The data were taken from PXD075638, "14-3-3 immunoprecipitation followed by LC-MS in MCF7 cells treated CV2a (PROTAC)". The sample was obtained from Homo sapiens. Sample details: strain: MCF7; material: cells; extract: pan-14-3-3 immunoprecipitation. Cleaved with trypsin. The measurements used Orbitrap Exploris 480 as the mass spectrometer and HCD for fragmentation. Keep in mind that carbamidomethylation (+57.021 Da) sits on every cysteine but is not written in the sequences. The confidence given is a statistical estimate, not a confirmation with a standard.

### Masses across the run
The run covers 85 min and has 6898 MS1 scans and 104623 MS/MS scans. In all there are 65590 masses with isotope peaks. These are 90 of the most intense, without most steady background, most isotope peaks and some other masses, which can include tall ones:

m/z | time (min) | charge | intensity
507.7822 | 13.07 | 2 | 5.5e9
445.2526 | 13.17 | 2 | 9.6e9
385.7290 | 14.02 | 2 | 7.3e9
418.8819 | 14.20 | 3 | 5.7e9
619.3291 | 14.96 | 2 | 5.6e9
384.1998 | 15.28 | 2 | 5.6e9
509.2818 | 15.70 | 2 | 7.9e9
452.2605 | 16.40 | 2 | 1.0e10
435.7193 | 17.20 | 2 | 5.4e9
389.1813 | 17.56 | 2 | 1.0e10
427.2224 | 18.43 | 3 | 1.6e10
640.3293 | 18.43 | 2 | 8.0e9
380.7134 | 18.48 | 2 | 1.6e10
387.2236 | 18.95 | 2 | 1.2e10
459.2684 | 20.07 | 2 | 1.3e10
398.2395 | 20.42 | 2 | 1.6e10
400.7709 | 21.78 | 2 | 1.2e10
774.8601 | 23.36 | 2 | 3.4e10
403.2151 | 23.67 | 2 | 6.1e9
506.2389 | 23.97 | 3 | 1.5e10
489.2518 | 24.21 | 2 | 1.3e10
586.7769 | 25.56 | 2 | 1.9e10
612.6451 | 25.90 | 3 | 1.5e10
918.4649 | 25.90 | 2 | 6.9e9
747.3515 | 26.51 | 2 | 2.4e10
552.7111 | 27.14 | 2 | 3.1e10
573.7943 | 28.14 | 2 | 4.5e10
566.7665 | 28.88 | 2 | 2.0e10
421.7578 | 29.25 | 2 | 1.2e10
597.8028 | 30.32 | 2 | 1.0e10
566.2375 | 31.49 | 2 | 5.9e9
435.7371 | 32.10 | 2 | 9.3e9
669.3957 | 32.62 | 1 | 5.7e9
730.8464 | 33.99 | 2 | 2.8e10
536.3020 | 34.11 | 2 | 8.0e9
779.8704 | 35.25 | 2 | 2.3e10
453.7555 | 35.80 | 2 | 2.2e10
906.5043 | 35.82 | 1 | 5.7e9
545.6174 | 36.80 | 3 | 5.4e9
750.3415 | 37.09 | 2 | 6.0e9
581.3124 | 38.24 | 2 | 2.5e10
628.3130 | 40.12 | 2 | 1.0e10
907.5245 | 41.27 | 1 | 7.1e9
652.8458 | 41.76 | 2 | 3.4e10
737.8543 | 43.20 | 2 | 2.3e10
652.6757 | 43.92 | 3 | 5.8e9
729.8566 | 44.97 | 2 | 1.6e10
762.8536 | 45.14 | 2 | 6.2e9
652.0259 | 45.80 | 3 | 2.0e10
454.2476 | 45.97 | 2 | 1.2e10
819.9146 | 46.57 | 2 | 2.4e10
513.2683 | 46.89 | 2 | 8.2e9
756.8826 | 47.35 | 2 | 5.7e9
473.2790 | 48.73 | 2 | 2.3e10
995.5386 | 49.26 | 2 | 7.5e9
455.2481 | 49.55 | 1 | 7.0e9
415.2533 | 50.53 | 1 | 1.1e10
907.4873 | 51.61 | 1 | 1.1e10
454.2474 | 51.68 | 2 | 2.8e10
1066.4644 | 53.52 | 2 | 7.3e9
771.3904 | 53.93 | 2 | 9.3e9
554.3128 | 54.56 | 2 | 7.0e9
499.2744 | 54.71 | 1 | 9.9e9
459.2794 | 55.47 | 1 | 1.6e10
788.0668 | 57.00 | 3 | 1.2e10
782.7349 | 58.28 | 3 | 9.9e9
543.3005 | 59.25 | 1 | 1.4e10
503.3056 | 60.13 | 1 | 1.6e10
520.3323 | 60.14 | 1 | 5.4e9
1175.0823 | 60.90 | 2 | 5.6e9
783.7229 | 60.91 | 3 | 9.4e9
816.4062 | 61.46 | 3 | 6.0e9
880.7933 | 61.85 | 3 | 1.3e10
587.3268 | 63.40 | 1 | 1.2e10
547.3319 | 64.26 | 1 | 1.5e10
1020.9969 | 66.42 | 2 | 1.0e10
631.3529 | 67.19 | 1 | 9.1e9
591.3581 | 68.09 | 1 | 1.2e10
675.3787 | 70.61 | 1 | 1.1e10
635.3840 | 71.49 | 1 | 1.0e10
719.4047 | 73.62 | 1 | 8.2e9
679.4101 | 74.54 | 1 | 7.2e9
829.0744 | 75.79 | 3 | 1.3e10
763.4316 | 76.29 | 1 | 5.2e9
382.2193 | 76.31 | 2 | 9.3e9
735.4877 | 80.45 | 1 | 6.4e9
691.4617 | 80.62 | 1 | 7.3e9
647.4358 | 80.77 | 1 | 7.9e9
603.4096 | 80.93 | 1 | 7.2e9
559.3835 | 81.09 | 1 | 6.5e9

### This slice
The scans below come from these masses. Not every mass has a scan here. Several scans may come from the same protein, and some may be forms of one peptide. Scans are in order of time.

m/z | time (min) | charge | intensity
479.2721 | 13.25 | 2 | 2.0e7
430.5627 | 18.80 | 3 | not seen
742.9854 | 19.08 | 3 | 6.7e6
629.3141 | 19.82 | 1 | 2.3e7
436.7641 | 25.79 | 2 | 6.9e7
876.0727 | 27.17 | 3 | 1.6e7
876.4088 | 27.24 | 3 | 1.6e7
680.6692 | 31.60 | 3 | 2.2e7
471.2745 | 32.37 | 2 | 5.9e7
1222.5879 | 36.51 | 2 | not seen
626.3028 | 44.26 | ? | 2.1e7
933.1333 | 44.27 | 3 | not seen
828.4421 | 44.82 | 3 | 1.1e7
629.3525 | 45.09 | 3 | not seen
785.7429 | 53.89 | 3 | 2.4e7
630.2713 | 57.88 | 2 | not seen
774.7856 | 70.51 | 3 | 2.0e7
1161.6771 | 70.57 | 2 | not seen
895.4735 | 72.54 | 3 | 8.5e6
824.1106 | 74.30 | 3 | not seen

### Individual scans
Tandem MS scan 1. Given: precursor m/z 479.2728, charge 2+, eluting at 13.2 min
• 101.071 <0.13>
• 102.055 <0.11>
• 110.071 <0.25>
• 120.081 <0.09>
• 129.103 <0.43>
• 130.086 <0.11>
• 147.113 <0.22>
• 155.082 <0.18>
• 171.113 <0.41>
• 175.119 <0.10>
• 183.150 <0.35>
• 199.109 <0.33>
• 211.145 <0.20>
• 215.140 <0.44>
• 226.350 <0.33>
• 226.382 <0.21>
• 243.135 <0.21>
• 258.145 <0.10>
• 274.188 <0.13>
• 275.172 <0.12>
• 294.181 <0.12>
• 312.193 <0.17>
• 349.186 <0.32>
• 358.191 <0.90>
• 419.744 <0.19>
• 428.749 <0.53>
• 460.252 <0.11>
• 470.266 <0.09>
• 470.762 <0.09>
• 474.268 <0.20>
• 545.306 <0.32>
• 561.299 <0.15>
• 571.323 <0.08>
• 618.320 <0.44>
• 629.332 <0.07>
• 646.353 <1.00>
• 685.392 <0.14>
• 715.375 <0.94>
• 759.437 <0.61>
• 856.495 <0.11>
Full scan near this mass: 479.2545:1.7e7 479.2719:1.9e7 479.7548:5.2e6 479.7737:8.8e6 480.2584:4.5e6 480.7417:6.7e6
Peak labels:
101.071 Imm-Q
129.103 y1-H2O
130.086 y1-NH3
147.113 y1
171.113 a2
183.150 internal-PL-CO
199.109 b2
211.145 internal-PL
215.140 internal-LT
258.145 y2-NH3
275.172 y2
294.181 b3-H2O
312.193 b3
419.744 y8-H2O²⁺
428.749 y8²⁺
470.266 precursor-H2O²⁺
470.762 precursor-NH3²⁺
474.268 y4
545.306 y5
629.332 y6-NH3
646.353 y6
759.437 y7
856.495 y8
Proposed peptide: TPLTAAQQK - very high
Protein: Protein capicua homolog (CIC, Q96RK0)
Probably co-isolated: IEPGTSTPR, charge 2, m/z 479.25; its peaks: y1 175.119, b2 243.135, y4 460.252, y5 561.299, y6 618.320, y7 715.375

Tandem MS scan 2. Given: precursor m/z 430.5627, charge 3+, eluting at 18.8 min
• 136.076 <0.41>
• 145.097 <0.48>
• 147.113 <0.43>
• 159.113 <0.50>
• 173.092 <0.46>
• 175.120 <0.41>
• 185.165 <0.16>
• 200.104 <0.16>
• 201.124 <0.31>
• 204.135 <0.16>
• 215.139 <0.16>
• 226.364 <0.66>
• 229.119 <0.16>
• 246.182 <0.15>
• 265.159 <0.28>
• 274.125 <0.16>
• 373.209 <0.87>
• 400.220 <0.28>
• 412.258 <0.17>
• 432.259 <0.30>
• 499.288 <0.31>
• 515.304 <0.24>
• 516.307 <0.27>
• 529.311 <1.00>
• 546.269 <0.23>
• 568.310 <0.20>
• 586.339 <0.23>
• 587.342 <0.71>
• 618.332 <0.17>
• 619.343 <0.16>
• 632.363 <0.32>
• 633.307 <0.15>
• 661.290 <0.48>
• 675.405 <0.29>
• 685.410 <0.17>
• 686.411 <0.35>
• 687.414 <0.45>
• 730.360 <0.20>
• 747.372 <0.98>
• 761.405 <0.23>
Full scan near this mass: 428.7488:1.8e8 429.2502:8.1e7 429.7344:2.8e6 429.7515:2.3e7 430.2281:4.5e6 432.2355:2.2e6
Peak labels:
175.120 y1
265.159 y5²⁺
400.220 b4
432.259 y4
499.288 b5
529.311 y5
Proposed peptide: KGDVVCTPSGIR via the M+1 peak - high
Protein: Protein capicua homolog (CIC, Q96RK0)

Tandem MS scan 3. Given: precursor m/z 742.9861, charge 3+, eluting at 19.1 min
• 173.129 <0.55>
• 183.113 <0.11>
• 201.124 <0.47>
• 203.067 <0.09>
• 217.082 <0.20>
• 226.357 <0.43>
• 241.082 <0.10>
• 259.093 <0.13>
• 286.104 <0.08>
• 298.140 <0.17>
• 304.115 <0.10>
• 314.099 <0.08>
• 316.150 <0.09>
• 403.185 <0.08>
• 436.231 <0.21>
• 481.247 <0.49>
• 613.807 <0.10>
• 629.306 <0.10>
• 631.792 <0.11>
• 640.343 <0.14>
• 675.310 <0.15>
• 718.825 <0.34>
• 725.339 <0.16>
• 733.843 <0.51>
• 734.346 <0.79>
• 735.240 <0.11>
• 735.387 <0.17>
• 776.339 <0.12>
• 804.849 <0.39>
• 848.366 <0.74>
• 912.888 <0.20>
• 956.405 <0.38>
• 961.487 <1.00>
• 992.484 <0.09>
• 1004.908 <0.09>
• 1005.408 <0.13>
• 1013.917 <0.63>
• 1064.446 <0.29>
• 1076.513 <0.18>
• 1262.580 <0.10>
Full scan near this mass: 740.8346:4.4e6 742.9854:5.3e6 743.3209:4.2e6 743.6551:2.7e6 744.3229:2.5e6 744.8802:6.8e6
Peak labels:
173.129 a2
183.113 b2-H2O
201.124 b2
203.067 internal-DS
217.082 internal-TD
286.104 internal-TDS-H2O
298.140 b3-H2O
304.115 internal-TDS
316.150 b3
403.185 b4
436.231 y4
481.247 y9²⁺
631.792 y12²⁺
675.310 y13²⁺
718.825 y14²⁺
735.387 y7
776.339 y15²⁺
804.849 y16²⁺
848.366 y17²⁺
912.888 y18²⁺
956.405 y19²⁺
961.487 y9
1004.908 y20-H2O²⁺
1005.408 y20-NH3²⁺
1013.917 y20²⁺
1064.446 y21²⁺
1076.513 y10
1262.580 y12
Proposed peptide: VTDSESGDSSGEDPEGNKGFGR - very high
Protein: Protein capicua homolog (CIC, Q96RK0)

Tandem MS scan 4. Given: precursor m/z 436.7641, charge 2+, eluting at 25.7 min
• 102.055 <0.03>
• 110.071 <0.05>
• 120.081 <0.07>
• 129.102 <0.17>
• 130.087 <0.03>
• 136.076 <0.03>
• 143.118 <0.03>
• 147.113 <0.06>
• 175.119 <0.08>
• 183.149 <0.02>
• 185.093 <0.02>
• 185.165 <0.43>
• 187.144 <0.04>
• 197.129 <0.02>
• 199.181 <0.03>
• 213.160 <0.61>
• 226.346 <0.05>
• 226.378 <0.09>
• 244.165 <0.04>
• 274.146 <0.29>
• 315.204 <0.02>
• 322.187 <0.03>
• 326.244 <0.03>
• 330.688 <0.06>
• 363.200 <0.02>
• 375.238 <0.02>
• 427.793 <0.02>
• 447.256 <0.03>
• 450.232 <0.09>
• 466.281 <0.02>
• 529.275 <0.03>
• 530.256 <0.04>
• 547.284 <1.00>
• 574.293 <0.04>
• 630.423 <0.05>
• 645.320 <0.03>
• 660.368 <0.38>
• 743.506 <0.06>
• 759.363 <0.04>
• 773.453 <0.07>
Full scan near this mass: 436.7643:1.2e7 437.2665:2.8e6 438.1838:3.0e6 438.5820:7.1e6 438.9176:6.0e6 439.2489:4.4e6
Peak labels:
175.119 y1
185.093 internal-PS
185.165 a2
213.160 b2
274.146 y5²⁺
326.244 b3
330.688 y6²⁺
363.200 y3
450.232 y4
529.275 y5-H2O
530.256 y5-NH3
547.284 y5
660.368 y6
773.453 y7
Proposed peptide: VLLPSSTR - very high
Protein: Protein capicua homolog (CIC, Q96RK0)

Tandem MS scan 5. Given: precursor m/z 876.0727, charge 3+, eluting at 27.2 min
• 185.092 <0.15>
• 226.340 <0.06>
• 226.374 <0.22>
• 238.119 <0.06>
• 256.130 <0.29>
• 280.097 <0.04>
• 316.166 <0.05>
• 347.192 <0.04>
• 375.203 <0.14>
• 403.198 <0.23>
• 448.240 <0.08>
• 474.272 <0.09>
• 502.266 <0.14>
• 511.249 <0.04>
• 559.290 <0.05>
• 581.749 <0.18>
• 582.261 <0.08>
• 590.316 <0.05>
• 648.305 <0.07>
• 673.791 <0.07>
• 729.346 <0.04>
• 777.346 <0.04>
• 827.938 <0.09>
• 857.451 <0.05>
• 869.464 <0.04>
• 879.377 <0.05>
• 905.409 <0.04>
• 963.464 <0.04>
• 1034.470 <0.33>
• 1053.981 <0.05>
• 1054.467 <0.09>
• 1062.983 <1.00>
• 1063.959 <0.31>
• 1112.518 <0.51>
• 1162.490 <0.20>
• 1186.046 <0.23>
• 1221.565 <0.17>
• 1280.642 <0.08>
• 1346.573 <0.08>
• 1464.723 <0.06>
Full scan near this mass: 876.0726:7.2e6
Peak labels:
185.092 b2
238.119 b3-H2O
256.130 b3
316.166 internal-PAF
375.203 a4
403.198 b4
474.272 a5
502.266 b5
559.290 b6
581.749 y11²⁺
648.305 y7
673.791 y13²⁺
777.346 y8
869.464 b9
879.377 y17²⁺
905.409 y9
1034.470 y20²⁺
1053.981 y21-H2O²⁺
1054.467 y21-NH3²⁺
1062.983 y21²⁺
1112.518 y22²⁺
1162.490 y11
1186.046 y23²⁺
1221.565 y24²⁺
1280.642 b13
1346.573 y13
1464.723 b15
Proposed peptide: SPAFVGPGRPGEQPSPCQEGSQGGSR - high
Protein: Protein capicua homolog (CIC, Q96RK0)

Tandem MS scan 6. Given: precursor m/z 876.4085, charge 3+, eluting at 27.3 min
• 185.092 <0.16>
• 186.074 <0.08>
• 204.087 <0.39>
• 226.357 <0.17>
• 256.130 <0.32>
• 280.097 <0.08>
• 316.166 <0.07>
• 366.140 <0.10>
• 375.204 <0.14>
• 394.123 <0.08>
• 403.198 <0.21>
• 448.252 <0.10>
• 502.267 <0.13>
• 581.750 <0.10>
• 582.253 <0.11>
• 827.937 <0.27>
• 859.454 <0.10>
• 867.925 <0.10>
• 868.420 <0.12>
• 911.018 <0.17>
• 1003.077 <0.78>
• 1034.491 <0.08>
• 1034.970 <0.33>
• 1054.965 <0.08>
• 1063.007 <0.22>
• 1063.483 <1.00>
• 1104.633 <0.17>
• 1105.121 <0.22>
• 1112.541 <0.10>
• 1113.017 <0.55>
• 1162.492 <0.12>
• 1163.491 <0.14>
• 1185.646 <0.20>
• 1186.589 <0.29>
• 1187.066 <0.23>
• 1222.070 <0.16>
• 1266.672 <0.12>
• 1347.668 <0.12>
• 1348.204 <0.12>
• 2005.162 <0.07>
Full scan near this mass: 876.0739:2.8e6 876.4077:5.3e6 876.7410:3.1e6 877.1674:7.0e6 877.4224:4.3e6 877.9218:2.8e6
Against scan 5, the neutral mass is about 1.01 Da heavier. The peaks in common include scan 5's b2, b3, b4, b5, y11 and y11²⁺.
Peak labels:
185.092 b2
256.130 b3
316.166 internal-PAF
375.204 a4
403.198 b4
502.267 b5
581.750 y11²⁺
582.253 y11²⁺ 13C
1054.965 y21-NH3²⁺
1162.492 y11
1163.491 y11 13C
Proposed peptide: SPAFVGPGRPGEQ[+0.9840]PSPCQEGSQGGSR - low
Protein: Protein capicua homolog (CIC, Q96RK0), if the peptide is right

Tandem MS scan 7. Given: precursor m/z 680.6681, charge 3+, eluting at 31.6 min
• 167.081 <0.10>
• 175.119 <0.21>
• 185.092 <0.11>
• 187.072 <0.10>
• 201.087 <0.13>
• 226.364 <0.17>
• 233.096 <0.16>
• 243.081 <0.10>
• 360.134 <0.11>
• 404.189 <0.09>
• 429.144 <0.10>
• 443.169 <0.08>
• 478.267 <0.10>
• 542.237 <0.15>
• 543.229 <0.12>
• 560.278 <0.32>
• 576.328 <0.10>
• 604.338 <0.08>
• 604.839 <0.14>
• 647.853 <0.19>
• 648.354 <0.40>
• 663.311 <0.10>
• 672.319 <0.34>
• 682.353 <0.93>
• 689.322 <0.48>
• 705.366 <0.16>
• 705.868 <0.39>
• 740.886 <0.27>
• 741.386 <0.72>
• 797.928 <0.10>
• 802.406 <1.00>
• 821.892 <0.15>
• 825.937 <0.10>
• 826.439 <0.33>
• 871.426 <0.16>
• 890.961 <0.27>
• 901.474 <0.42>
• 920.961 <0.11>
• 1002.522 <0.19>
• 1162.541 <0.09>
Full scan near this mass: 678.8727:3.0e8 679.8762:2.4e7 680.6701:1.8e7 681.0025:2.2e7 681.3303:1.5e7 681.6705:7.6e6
Peak labels:
175.119 y1
233.096 a2
243.081 b2-H2O
429.144 b4-H2O
604.338 y14²⁺
647.853 y15²⁺
705.366 y16²⁺
740.886 y17²⁺
825.937 y19²⁺
Proposed peptide: EMEGLADSGPGGAGRPAAVAAR - high
Protein: Protein capicua homolog (CIC, Q96RK0)
Probably co-isolated: MGGNTVIEGVNDR, charge 2, m/z 681.33; its peaks: b4 360.134, y3 404.189, y5 560.278, y6 689.322, y7 802.406, y8 901.474, y9 1002.522

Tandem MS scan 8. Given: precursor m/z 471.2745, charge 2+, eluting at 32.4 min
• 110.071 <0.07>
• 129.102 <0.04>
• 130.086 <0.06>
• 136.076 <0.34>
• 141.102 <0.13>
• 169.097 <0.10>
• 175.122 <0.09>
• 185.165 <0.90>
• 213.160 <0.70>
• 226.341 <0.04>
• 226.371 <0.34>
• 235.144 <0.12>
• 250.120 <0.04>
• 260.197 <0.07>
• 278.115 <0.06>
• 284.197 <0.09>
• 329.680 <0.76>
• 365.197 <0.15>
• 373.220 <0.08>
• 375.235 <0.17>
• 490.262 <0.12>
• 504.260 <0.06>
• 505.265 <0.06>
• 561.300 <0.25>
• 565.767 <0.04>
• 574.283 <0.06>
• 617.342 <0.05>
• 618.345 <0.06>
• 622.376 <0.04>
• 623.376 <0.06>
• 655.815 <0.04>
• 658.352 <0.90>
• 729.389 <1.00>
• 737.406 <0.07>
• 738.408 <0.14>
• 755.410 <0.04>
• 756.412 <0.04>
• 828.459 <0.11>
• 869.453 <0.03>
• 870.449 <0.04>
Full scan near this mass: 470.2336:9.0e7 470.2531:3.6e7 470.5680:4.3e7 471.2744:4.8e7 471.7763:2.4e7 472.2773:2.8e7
Peak labels:
141.102 internal-AP-CO
169.097 internal-AP
175.122 y1
185.165 a2
213.160 b2
284.197 b3
329.680 y6²⁺
365.197 y7²⁺
375.235 y3
490.262 y4
561.300 y5
658.352 y6
729.389 y7
828.459 y8
Proposed peptide: LVAPADLSR - very high
Protein: Protein capicua homolog (CIC, Q96RK0)

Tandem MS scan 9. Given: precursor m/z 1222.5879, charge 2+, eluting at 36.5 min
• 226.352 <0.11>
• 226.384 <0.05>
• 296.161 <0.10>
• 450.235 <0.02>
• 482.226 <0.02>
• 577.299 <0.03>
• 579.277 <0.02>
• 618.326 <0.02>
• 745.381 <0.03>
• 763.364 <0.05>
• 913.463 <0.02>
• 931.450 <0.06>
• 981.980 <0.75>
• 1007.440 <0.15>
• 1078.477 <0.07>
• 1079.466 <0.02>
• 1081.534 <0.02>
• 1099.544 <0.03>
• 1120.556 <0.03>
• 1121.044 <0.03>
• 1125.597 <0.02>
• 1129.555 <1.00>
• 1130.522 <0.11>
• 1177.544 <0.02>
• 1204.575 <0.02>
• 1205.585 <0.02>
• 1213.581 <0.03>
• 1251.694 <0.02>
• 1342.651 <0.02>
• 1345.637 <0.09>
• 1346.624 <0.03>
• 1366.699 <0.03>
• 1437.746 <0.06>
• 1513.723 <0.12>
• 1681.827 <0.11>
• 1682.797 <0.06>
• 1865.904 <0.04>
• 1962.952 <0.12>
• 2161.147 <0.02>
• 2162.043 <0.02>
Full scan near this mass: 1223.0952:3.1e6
Peak labels:
296.161 internal-PPT
450.235 internal-PPSPA
482.226 b5
577.299 internal-PPTPPS
579.277 b6
763.364 b8
931.450 b10
981.980 y22²⁺
1007.440 y11
1078.477 y12
1081.534 b12-H2O
1099.544 b12
1120.556 y25-H2O²⁺
1121.044 y25-NH3²⁺
1129.555 y25²⁺
1177.544 y13
1213.581 precursor-H2O²⁺
1345.637 y15
1366.699 b15
1437.746 b16
1513.723 y17
1681.827 y19
1865.904 y21
1962.952 y22
Proposed peptide: GEPPTPPSPAPAPAVAPGGSSESSSGR - high
Protein: Protein capicua homolog (CIC, Q96RK0)

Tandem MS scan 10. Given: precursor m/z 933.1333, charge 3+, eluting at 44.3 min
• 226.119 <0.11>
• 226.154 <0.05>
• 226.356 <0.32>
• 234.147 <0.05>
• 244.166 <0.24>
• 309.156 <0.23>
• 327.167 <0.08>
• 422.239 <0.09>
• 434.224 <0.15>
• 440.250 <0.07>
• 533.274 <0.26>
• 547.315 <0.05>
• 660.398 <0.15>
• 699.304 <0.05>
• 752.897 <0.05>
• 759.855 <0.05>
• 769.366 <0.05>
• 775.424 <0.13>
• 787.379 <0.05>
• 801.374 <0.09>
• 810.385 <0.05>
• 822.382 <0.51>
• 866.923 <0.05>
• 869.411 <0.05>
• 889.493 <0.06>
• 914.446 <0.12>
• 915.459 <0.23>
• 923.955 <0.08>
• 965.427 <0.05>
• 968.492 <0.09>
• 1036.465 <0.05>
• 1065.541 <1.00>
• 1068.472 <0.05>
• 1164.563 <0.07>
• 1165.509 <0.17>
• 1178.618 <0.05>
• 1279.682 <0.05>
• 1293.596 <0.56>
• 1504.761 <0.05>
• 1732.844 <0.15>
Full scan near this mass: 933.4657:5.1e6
Peak labels:
226.119 internal-PGA
226.154 b2
244.166 y2
327.167 internal-PGAT
440.250 internal-PGATL
533.274 y10²⁺
752.897 y15²⁺
759.855 b15²⁺
801.374 b16-H2O²⁺
810.385 b16²⁺
866.923 b17²⁺
915.459 b18²⁺
968.492 y9
1065.541 y10
1164.563 b11
1178.618 y11
1279.682 y12
1293.596 b12
1504.761 y15
1732.844 b17
Proposed peptide: KPPTGPEEEQAEPGATLPPCPAALDPK - high
Protein: Protein capicua homolog (CIC, Q96RK0)

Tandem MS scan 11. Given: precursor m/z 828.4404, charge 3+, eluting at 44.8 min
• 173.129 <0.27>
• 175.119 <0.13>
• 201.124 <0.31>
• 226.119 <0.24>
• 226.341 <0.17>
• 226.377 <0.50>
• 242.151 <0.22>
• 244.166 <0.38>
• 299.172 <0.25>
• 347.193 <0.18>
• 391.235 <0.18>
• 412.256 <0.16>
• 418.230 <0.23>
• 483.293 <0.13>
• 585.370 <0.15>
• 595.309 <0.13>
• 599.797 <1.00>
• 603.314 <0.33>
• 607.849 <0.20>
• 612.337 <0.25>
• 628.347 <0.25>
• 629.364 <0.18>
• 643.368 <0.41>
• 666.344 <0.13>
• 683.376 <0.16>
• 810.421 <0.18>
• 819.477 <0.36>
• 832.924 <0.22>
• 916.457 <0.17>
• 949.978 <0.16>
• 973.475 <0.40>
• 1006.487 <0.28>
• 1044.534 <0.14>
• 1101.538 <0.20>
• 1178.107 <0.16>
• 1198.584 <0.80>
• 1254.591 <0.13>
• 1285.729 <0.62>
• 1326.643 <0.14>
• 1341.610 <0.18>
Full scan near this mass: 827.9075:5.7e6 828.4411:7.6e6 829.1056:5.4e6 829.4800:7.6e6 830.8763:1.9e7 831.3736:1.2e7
Peak labels:
226.119 internal-PGA
242.151 internal-GAL
244.166 y2
299.172 internal-GALG
391.235 y3
599.797 y14²⁺
603.314 y5
607.849 b12²⁺
643.368 b13²⁺
683.376 b14-NH3²⁺
819.477 b7
832.924 y20²⁺
916.457 y10
949.978 y22²⁺
973.475 y11
1101.538 y13
1178.107 y26²⁺
1198.584 y14
1285.729 b13
1326.643 y16
Proposed peptide: KTELLPHPGALGAPGAGGGGAAPDFPK - high
Protein: Protein capicua homolog (CIC, Q96RK0)

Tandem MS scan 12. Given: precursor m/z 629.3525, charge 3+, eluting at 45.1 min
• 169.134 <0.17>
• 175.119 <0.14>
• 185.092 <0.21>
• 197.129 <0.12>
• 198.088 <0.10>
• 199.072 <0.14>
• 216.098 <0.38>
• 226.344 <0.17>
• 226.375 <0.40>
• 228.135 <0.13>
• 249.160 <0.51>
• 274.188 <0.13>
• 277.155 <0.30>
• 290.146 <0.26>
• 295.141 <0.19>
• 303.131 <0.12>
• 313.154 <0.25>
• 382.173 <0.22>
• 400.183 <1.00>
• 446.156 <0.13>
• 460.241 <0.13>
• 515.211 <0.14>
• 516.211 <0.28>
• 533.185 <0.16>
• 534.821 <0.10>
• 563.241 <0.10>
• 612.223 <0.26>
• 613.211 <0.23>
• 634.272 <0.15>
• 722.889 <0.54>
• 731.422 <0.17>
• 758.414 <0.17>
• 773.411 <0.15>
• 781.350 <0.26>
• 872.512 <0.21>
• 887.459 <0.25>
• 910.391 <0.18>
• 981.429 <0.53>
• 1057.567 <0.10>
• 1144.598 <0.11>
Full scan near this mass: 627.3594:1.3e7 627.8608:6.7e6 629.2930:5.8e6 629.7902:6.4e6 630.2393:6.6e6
Peak labels:
175.119 y1
228.135 b3
722.889 y14²⁺
731.422 y7
773.411 y15²⁺
Proposed peptide: AGVLTPPDLGPHPPPPAPR - high
Protein: Protein capicua homolog (CIC, Q96RK0)

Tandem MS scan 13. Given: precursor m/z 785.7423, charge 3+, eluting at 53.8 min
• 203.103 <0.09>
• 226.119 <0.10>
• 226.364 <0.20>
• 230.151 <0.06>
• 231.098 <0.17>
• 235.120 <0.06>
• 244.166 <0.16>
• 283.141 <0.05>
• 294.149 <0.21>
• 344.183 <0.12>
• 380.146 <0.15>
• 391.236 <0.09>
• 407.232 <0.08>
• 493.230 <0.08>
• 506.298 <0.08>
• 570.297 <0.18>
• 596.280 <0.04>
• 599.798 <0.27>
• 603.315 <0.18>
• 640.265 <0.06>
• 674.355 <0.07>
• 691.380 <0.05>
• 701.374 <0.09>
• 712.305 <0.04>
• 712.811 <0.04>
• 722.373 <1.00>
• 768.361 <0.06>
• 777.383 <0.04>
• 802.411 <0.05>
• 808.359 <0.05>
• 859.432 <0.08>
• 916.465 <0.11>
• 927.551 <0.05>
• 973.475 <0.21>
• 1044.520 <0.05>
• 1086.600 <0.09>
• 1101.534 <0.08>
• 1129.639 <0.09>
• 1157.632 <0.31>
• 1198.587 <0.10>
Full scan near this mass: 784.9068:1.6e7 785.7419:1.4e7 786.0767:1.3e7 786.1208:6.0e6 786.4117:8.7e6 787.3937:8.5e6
Compared with scan 11, the neutral mass is about 128.09 Da lighter. Shared peaks include scan 11's y2, y3, y5, y11, y13, y14 and y14²⁺. Shifted by that mass: that scan's b7 to 691.380 (b6 here), b13 to 1157.632 (b12 here).
Peak labels:
203.103 a2
226.119 internal-PGA
231.098 b2
235.120 internal-PH
244.166 y2
283.141 internal-GAPG
344.183 b3
391.236 y3
599.798 y14²⁺
603.315 y5
674.355 y6
691.380 b6
802.411 y8
859.432 y9
973.475 y11
1044.520 y12
1086.600 b11
1101.534 y13
1129.639 a12
1157.632 b12
1198.587 y14
Proposed peptide: TELLPHPGALGAPGAGGGGAAPDFPK - very high
Protein: Protein capicua homolog (CIC, Q96RK0)

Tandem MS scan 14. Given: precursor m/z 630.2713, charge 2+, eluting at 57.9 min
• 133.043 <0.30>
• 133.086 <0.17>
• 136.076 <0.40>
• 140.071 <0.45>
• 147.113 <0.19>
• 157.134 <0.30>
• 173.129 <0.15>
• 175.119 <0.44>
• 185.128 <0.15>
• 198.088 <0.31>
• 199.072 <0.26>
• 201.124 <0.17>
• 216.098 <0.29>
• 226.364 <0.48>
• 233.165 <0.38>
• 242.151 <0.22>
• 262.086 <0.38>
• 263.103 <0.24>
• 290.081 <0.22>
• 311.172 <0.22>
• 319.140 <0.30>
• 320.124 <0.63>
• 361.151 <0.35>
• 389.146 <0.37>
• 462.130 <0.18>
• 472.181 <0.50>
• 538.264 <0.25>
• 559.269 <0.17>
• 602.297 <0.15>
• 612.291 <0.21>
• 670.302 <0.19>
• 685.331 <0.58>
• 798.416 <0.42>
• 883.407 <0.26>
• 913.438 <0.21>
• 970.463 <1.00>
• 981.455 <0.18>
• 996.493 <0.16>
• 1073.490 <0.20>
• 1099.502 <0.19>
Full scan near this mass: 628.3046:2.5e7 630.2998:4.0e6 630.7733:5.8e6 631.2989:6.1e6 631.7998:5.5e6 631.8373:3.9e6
Peak labels:
133.043 a1
175.119 y1
262.086 a2
290.081 b2
462.130 b4
538.264 y4
685.331 y5
798.416 y6
913.438 y7
970.463 y8
1099.502 y9
Proposed peptide: CEGDIFTFDR - very high
Protein: Protein capicua homolog (CIC, Q96RK0)

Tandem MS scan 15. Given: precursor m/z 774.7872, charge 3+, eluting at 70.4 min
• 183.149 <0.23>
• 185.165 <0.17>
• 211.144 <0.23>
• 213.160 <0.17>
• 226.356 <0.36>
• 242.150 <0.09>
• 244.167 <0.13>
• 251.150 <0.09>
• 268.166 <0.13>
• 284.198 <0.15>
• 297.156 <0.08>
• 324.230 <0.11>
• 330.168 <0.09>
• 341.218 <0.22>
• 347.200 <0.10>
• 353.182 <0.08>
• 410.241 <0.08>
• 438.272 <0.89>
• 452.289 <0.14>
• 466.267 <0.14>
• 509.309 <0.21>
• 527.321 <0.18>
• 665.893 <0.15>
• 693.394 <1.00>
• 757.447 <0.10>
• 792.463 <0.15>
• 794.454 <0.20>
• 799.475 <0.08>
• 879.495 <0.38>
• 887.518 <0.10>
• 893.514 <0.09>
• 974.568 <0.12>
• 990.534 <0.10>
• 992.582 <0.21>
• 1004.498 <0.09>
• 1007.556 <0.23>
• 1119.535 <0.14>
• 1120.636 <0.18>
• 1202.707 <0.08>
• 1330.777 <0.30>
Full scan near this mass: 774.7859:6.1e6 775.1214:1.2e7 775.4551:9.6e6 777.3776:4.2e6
Peak labels:
183.149 internal-IP-CO
185.165 a2
211.144 internal-IP
213.160 b2
242.150 internal-LQ
244.167 y2
268.166 internal-PGI
284.198 b3
324.230 internal-IPI
341.218 y3
347.200 y7²⁺
353.182 internal-PTPG
438.272 y4
452.289 internal-PILQ
466.267 internal-PTPGI
509.309 y5
527.321 b6
665.893 y13²⁺
693.394 y7
792.463 y8
799.475 y16²⁺
879.495 b10
974.568 b11-H2O
990.534 y10-NH3
992.582 b11
1007.556 y10
1120.636 y11
1202.707 b13
1330.777 y13
Proposed peptide: VLAATAPTPGIPILQSVPSAPPPK - very high
Protein: Protein capicua homolog (CIC, Q96RK0)

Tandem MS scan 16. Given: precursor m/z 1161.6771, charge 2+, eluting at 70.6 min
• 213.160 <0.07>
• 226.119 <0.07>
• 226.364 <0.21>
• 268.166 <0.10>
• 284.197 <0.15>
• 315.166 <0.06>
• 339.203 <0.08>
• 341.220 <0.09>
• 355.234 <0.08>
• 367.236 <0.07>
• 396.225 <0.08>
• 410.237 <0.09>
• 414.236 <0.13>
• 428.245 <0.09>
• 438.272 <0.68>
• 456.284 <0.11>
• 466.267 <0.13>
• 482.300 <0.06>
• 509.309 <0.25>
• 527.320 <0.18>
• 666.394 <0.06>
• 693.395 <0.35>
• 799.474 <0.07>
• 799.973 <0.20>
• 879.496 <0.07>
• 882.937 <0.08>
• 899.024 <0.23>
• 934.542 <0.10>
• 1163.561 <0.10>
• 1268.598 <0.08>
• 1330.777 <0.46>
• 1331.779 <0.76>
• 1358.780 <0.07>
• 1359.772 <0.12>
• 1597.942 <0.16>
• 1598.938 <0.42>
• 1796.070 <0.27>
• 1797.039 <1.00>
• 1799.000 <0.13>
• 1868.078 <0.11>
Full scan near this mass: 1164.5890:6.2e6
The same neutral mass as scan 15, at another charge and at about the same time. Recurring here: that scan's b6, b10, y3, y4, y5, y7, y13 and y16²⁺.
Peak labels:
213.160 b2
268.166 internal-PGI
284.197 b3
315.166 internal-QSV
341.220 y3
355.234 b4
438.272 y4
456.284 b5
466.267 internal-PTPGI
509.309 y5
527.320 b6
693.395 y7
799.474 y16²⁺
879.496 b10
1330.777 y13
1597.942 y16
Proposed peptide: VLAATAPTPGIPILQSVPSAPPPK - very high
Protein: Protein capicua homolog (CIC, Q96RK0)

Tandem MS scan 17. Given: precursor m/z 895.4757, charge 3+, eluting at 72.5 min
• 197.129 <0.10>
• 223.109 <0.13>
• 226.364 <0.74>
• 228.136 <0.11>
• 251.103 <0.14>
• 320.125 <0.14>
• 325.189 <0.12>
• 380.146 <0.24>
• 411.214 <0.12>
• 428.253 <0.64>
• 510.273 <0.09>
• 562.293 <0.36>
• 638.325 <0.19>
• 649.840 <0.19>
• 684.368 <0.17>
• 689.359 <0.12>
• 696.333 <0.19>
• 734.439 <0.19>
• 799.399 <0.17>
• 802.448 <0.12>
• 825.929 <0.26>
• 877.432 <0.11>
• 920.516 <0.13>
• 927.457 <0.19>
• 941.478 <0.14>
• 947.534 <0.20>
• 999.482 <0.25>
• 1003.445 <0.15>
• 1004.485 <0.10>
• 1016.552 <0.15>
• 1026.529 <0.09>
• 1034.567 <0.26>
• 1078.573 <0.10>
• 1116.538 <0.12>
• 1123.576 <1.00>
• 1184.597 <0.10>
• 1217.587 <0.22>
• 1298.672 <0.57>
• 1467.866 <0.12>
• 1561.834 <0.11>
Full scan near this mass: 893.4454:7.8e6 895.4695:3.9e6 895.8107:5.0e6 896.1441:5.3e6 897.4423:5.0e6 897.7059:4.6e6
Peak labels:
197.129 internal-VP
228.136 internal-VQ
325.189 internal-PVQ
428.253 y4
562.293 y11²⁺
638.325 b8
684.368 y7
799.399 y8
825.929 y16²⁺
927.457 y9
947.534 b11
1016.552 b12-H2O
1026.529 y10
1034.567 b12
1123.576 y11
1561.834 b17
Proposed peptide: GGGAGQPLPLVSPPFSVPVQN[+0.9840]GAQPPSK - high
Protein: Protein capicua homolog (CIC, Q96RK0)

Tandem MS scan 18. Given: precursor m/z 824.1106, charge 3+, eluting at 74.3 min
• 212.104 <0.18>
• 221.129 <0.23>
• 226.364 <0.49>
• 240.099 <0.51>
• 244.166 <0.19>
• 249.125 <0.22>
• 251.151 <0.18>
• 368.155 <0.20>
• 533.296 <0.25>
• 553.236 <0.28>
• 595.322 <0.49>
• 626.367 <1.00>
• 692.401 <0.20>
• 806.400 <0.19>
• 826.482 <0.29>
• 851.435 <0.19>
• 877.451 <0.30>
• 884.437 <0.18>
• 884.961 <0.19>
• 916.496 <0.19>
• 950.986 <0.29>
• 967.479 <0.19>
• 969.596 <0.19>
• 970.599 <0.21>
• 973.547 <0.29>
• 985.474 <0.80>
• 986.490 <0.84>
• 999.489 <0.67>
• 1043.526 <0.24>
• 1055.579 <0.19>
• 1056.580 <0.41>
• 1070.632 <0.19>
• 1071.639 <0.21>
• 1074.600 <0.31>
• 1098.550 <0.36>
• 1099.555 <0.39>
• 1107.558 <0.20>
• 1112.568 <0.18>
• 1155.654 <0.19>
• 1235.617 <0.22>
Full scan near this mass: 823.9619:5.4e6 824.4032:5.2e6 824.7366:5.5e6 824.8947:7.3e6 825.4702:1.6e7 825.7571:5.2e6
Peak labels:
595.322 b6
626.367 y6
826.482 y8
973.547 y9
1056.580 y10-H2O
1074.600 y10
Proposed peptide: HSSGILPTFQTNLTFTVPISPGR - low
Protein: Protein capicua homolog (CIC, Q96RK0), if the peptide is right

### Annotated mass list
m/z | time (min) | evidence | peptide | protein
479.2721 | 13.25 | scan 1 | TPLTAAQQK | CIC
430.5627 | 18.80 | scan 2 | KGDVVCTPSGIR via the M+1 peak | CIC
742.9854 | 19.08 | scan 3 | VTDSESGDSSGEDPEGNKGFGR | CIC
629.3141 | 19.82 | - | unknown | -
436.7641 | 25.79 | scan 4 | VLLPSSTR | CIC
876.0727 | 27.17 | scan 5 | SPAFVGPGRPGEQPSPCQEGSQGGSR | CIC
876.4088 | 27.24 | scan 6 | SPAFVGPGRPGEQ[+0.9840]PSPCQEGSQGGSR (uncertain) | CIC, if the peptide is right
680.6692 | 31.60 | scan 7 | EMEGLADSGPGGAGRPAAVAAR | CIC
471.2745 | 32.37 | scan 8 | LVAPADLSR | CIC
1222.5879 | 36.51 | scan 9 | GEPPTPPSPAPAPAVAPGGSSESSSGR | CIC
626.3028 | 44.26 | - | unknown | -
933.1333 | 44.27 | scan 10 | KPPTGPEEEQAEPGATLPPCPAALDPK | CIC
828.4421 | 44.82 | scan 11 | KTELLPHPGALGAPGAGGGGAAPDFPK | CIC
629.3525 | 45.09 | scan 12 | AGVLTPPDLGPHPPPPAPR | CIC
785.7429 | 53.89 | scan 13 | TELLPHPGALGAPGAGGGGAAPDFPK | CIC
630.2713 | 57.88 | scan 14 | CEGDIFTFDR | CIC
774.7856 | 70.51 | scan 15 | VLAATAPTPGIPILQSVPSAPPPK | CIC
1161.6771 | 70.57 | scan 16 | VLAATAPTPGIPILQSVPSAPPPK | CIC
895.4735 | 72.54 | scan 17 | GGGAGQPLPLVSPPFSVPVQN[+0.9840]GAQPPSK | CIC
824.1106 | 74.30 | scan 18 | HSSGILPTFQTNLTFTVPISPGR (uncertain) | CIC, if the peptide is right

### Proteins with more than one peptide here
- Scans 1, 2, 3, 4, 5, 7, 8, 9, 10, 11, 12, 13, 14, 15, 16 and 17: 15 peptides of Protein capicua homolog (CIC, Q96RK0). These scans cover residues 351-377, 428-453, 472-480, 483-494, 531-552, 583-591, 670-688, 715-741, 1380-1401, 1785-1808, 1844-1871, 1905-1912, 2196-2222 and 2341-2350 of its 2517 residues. Scans 6 and 18 may belong here too.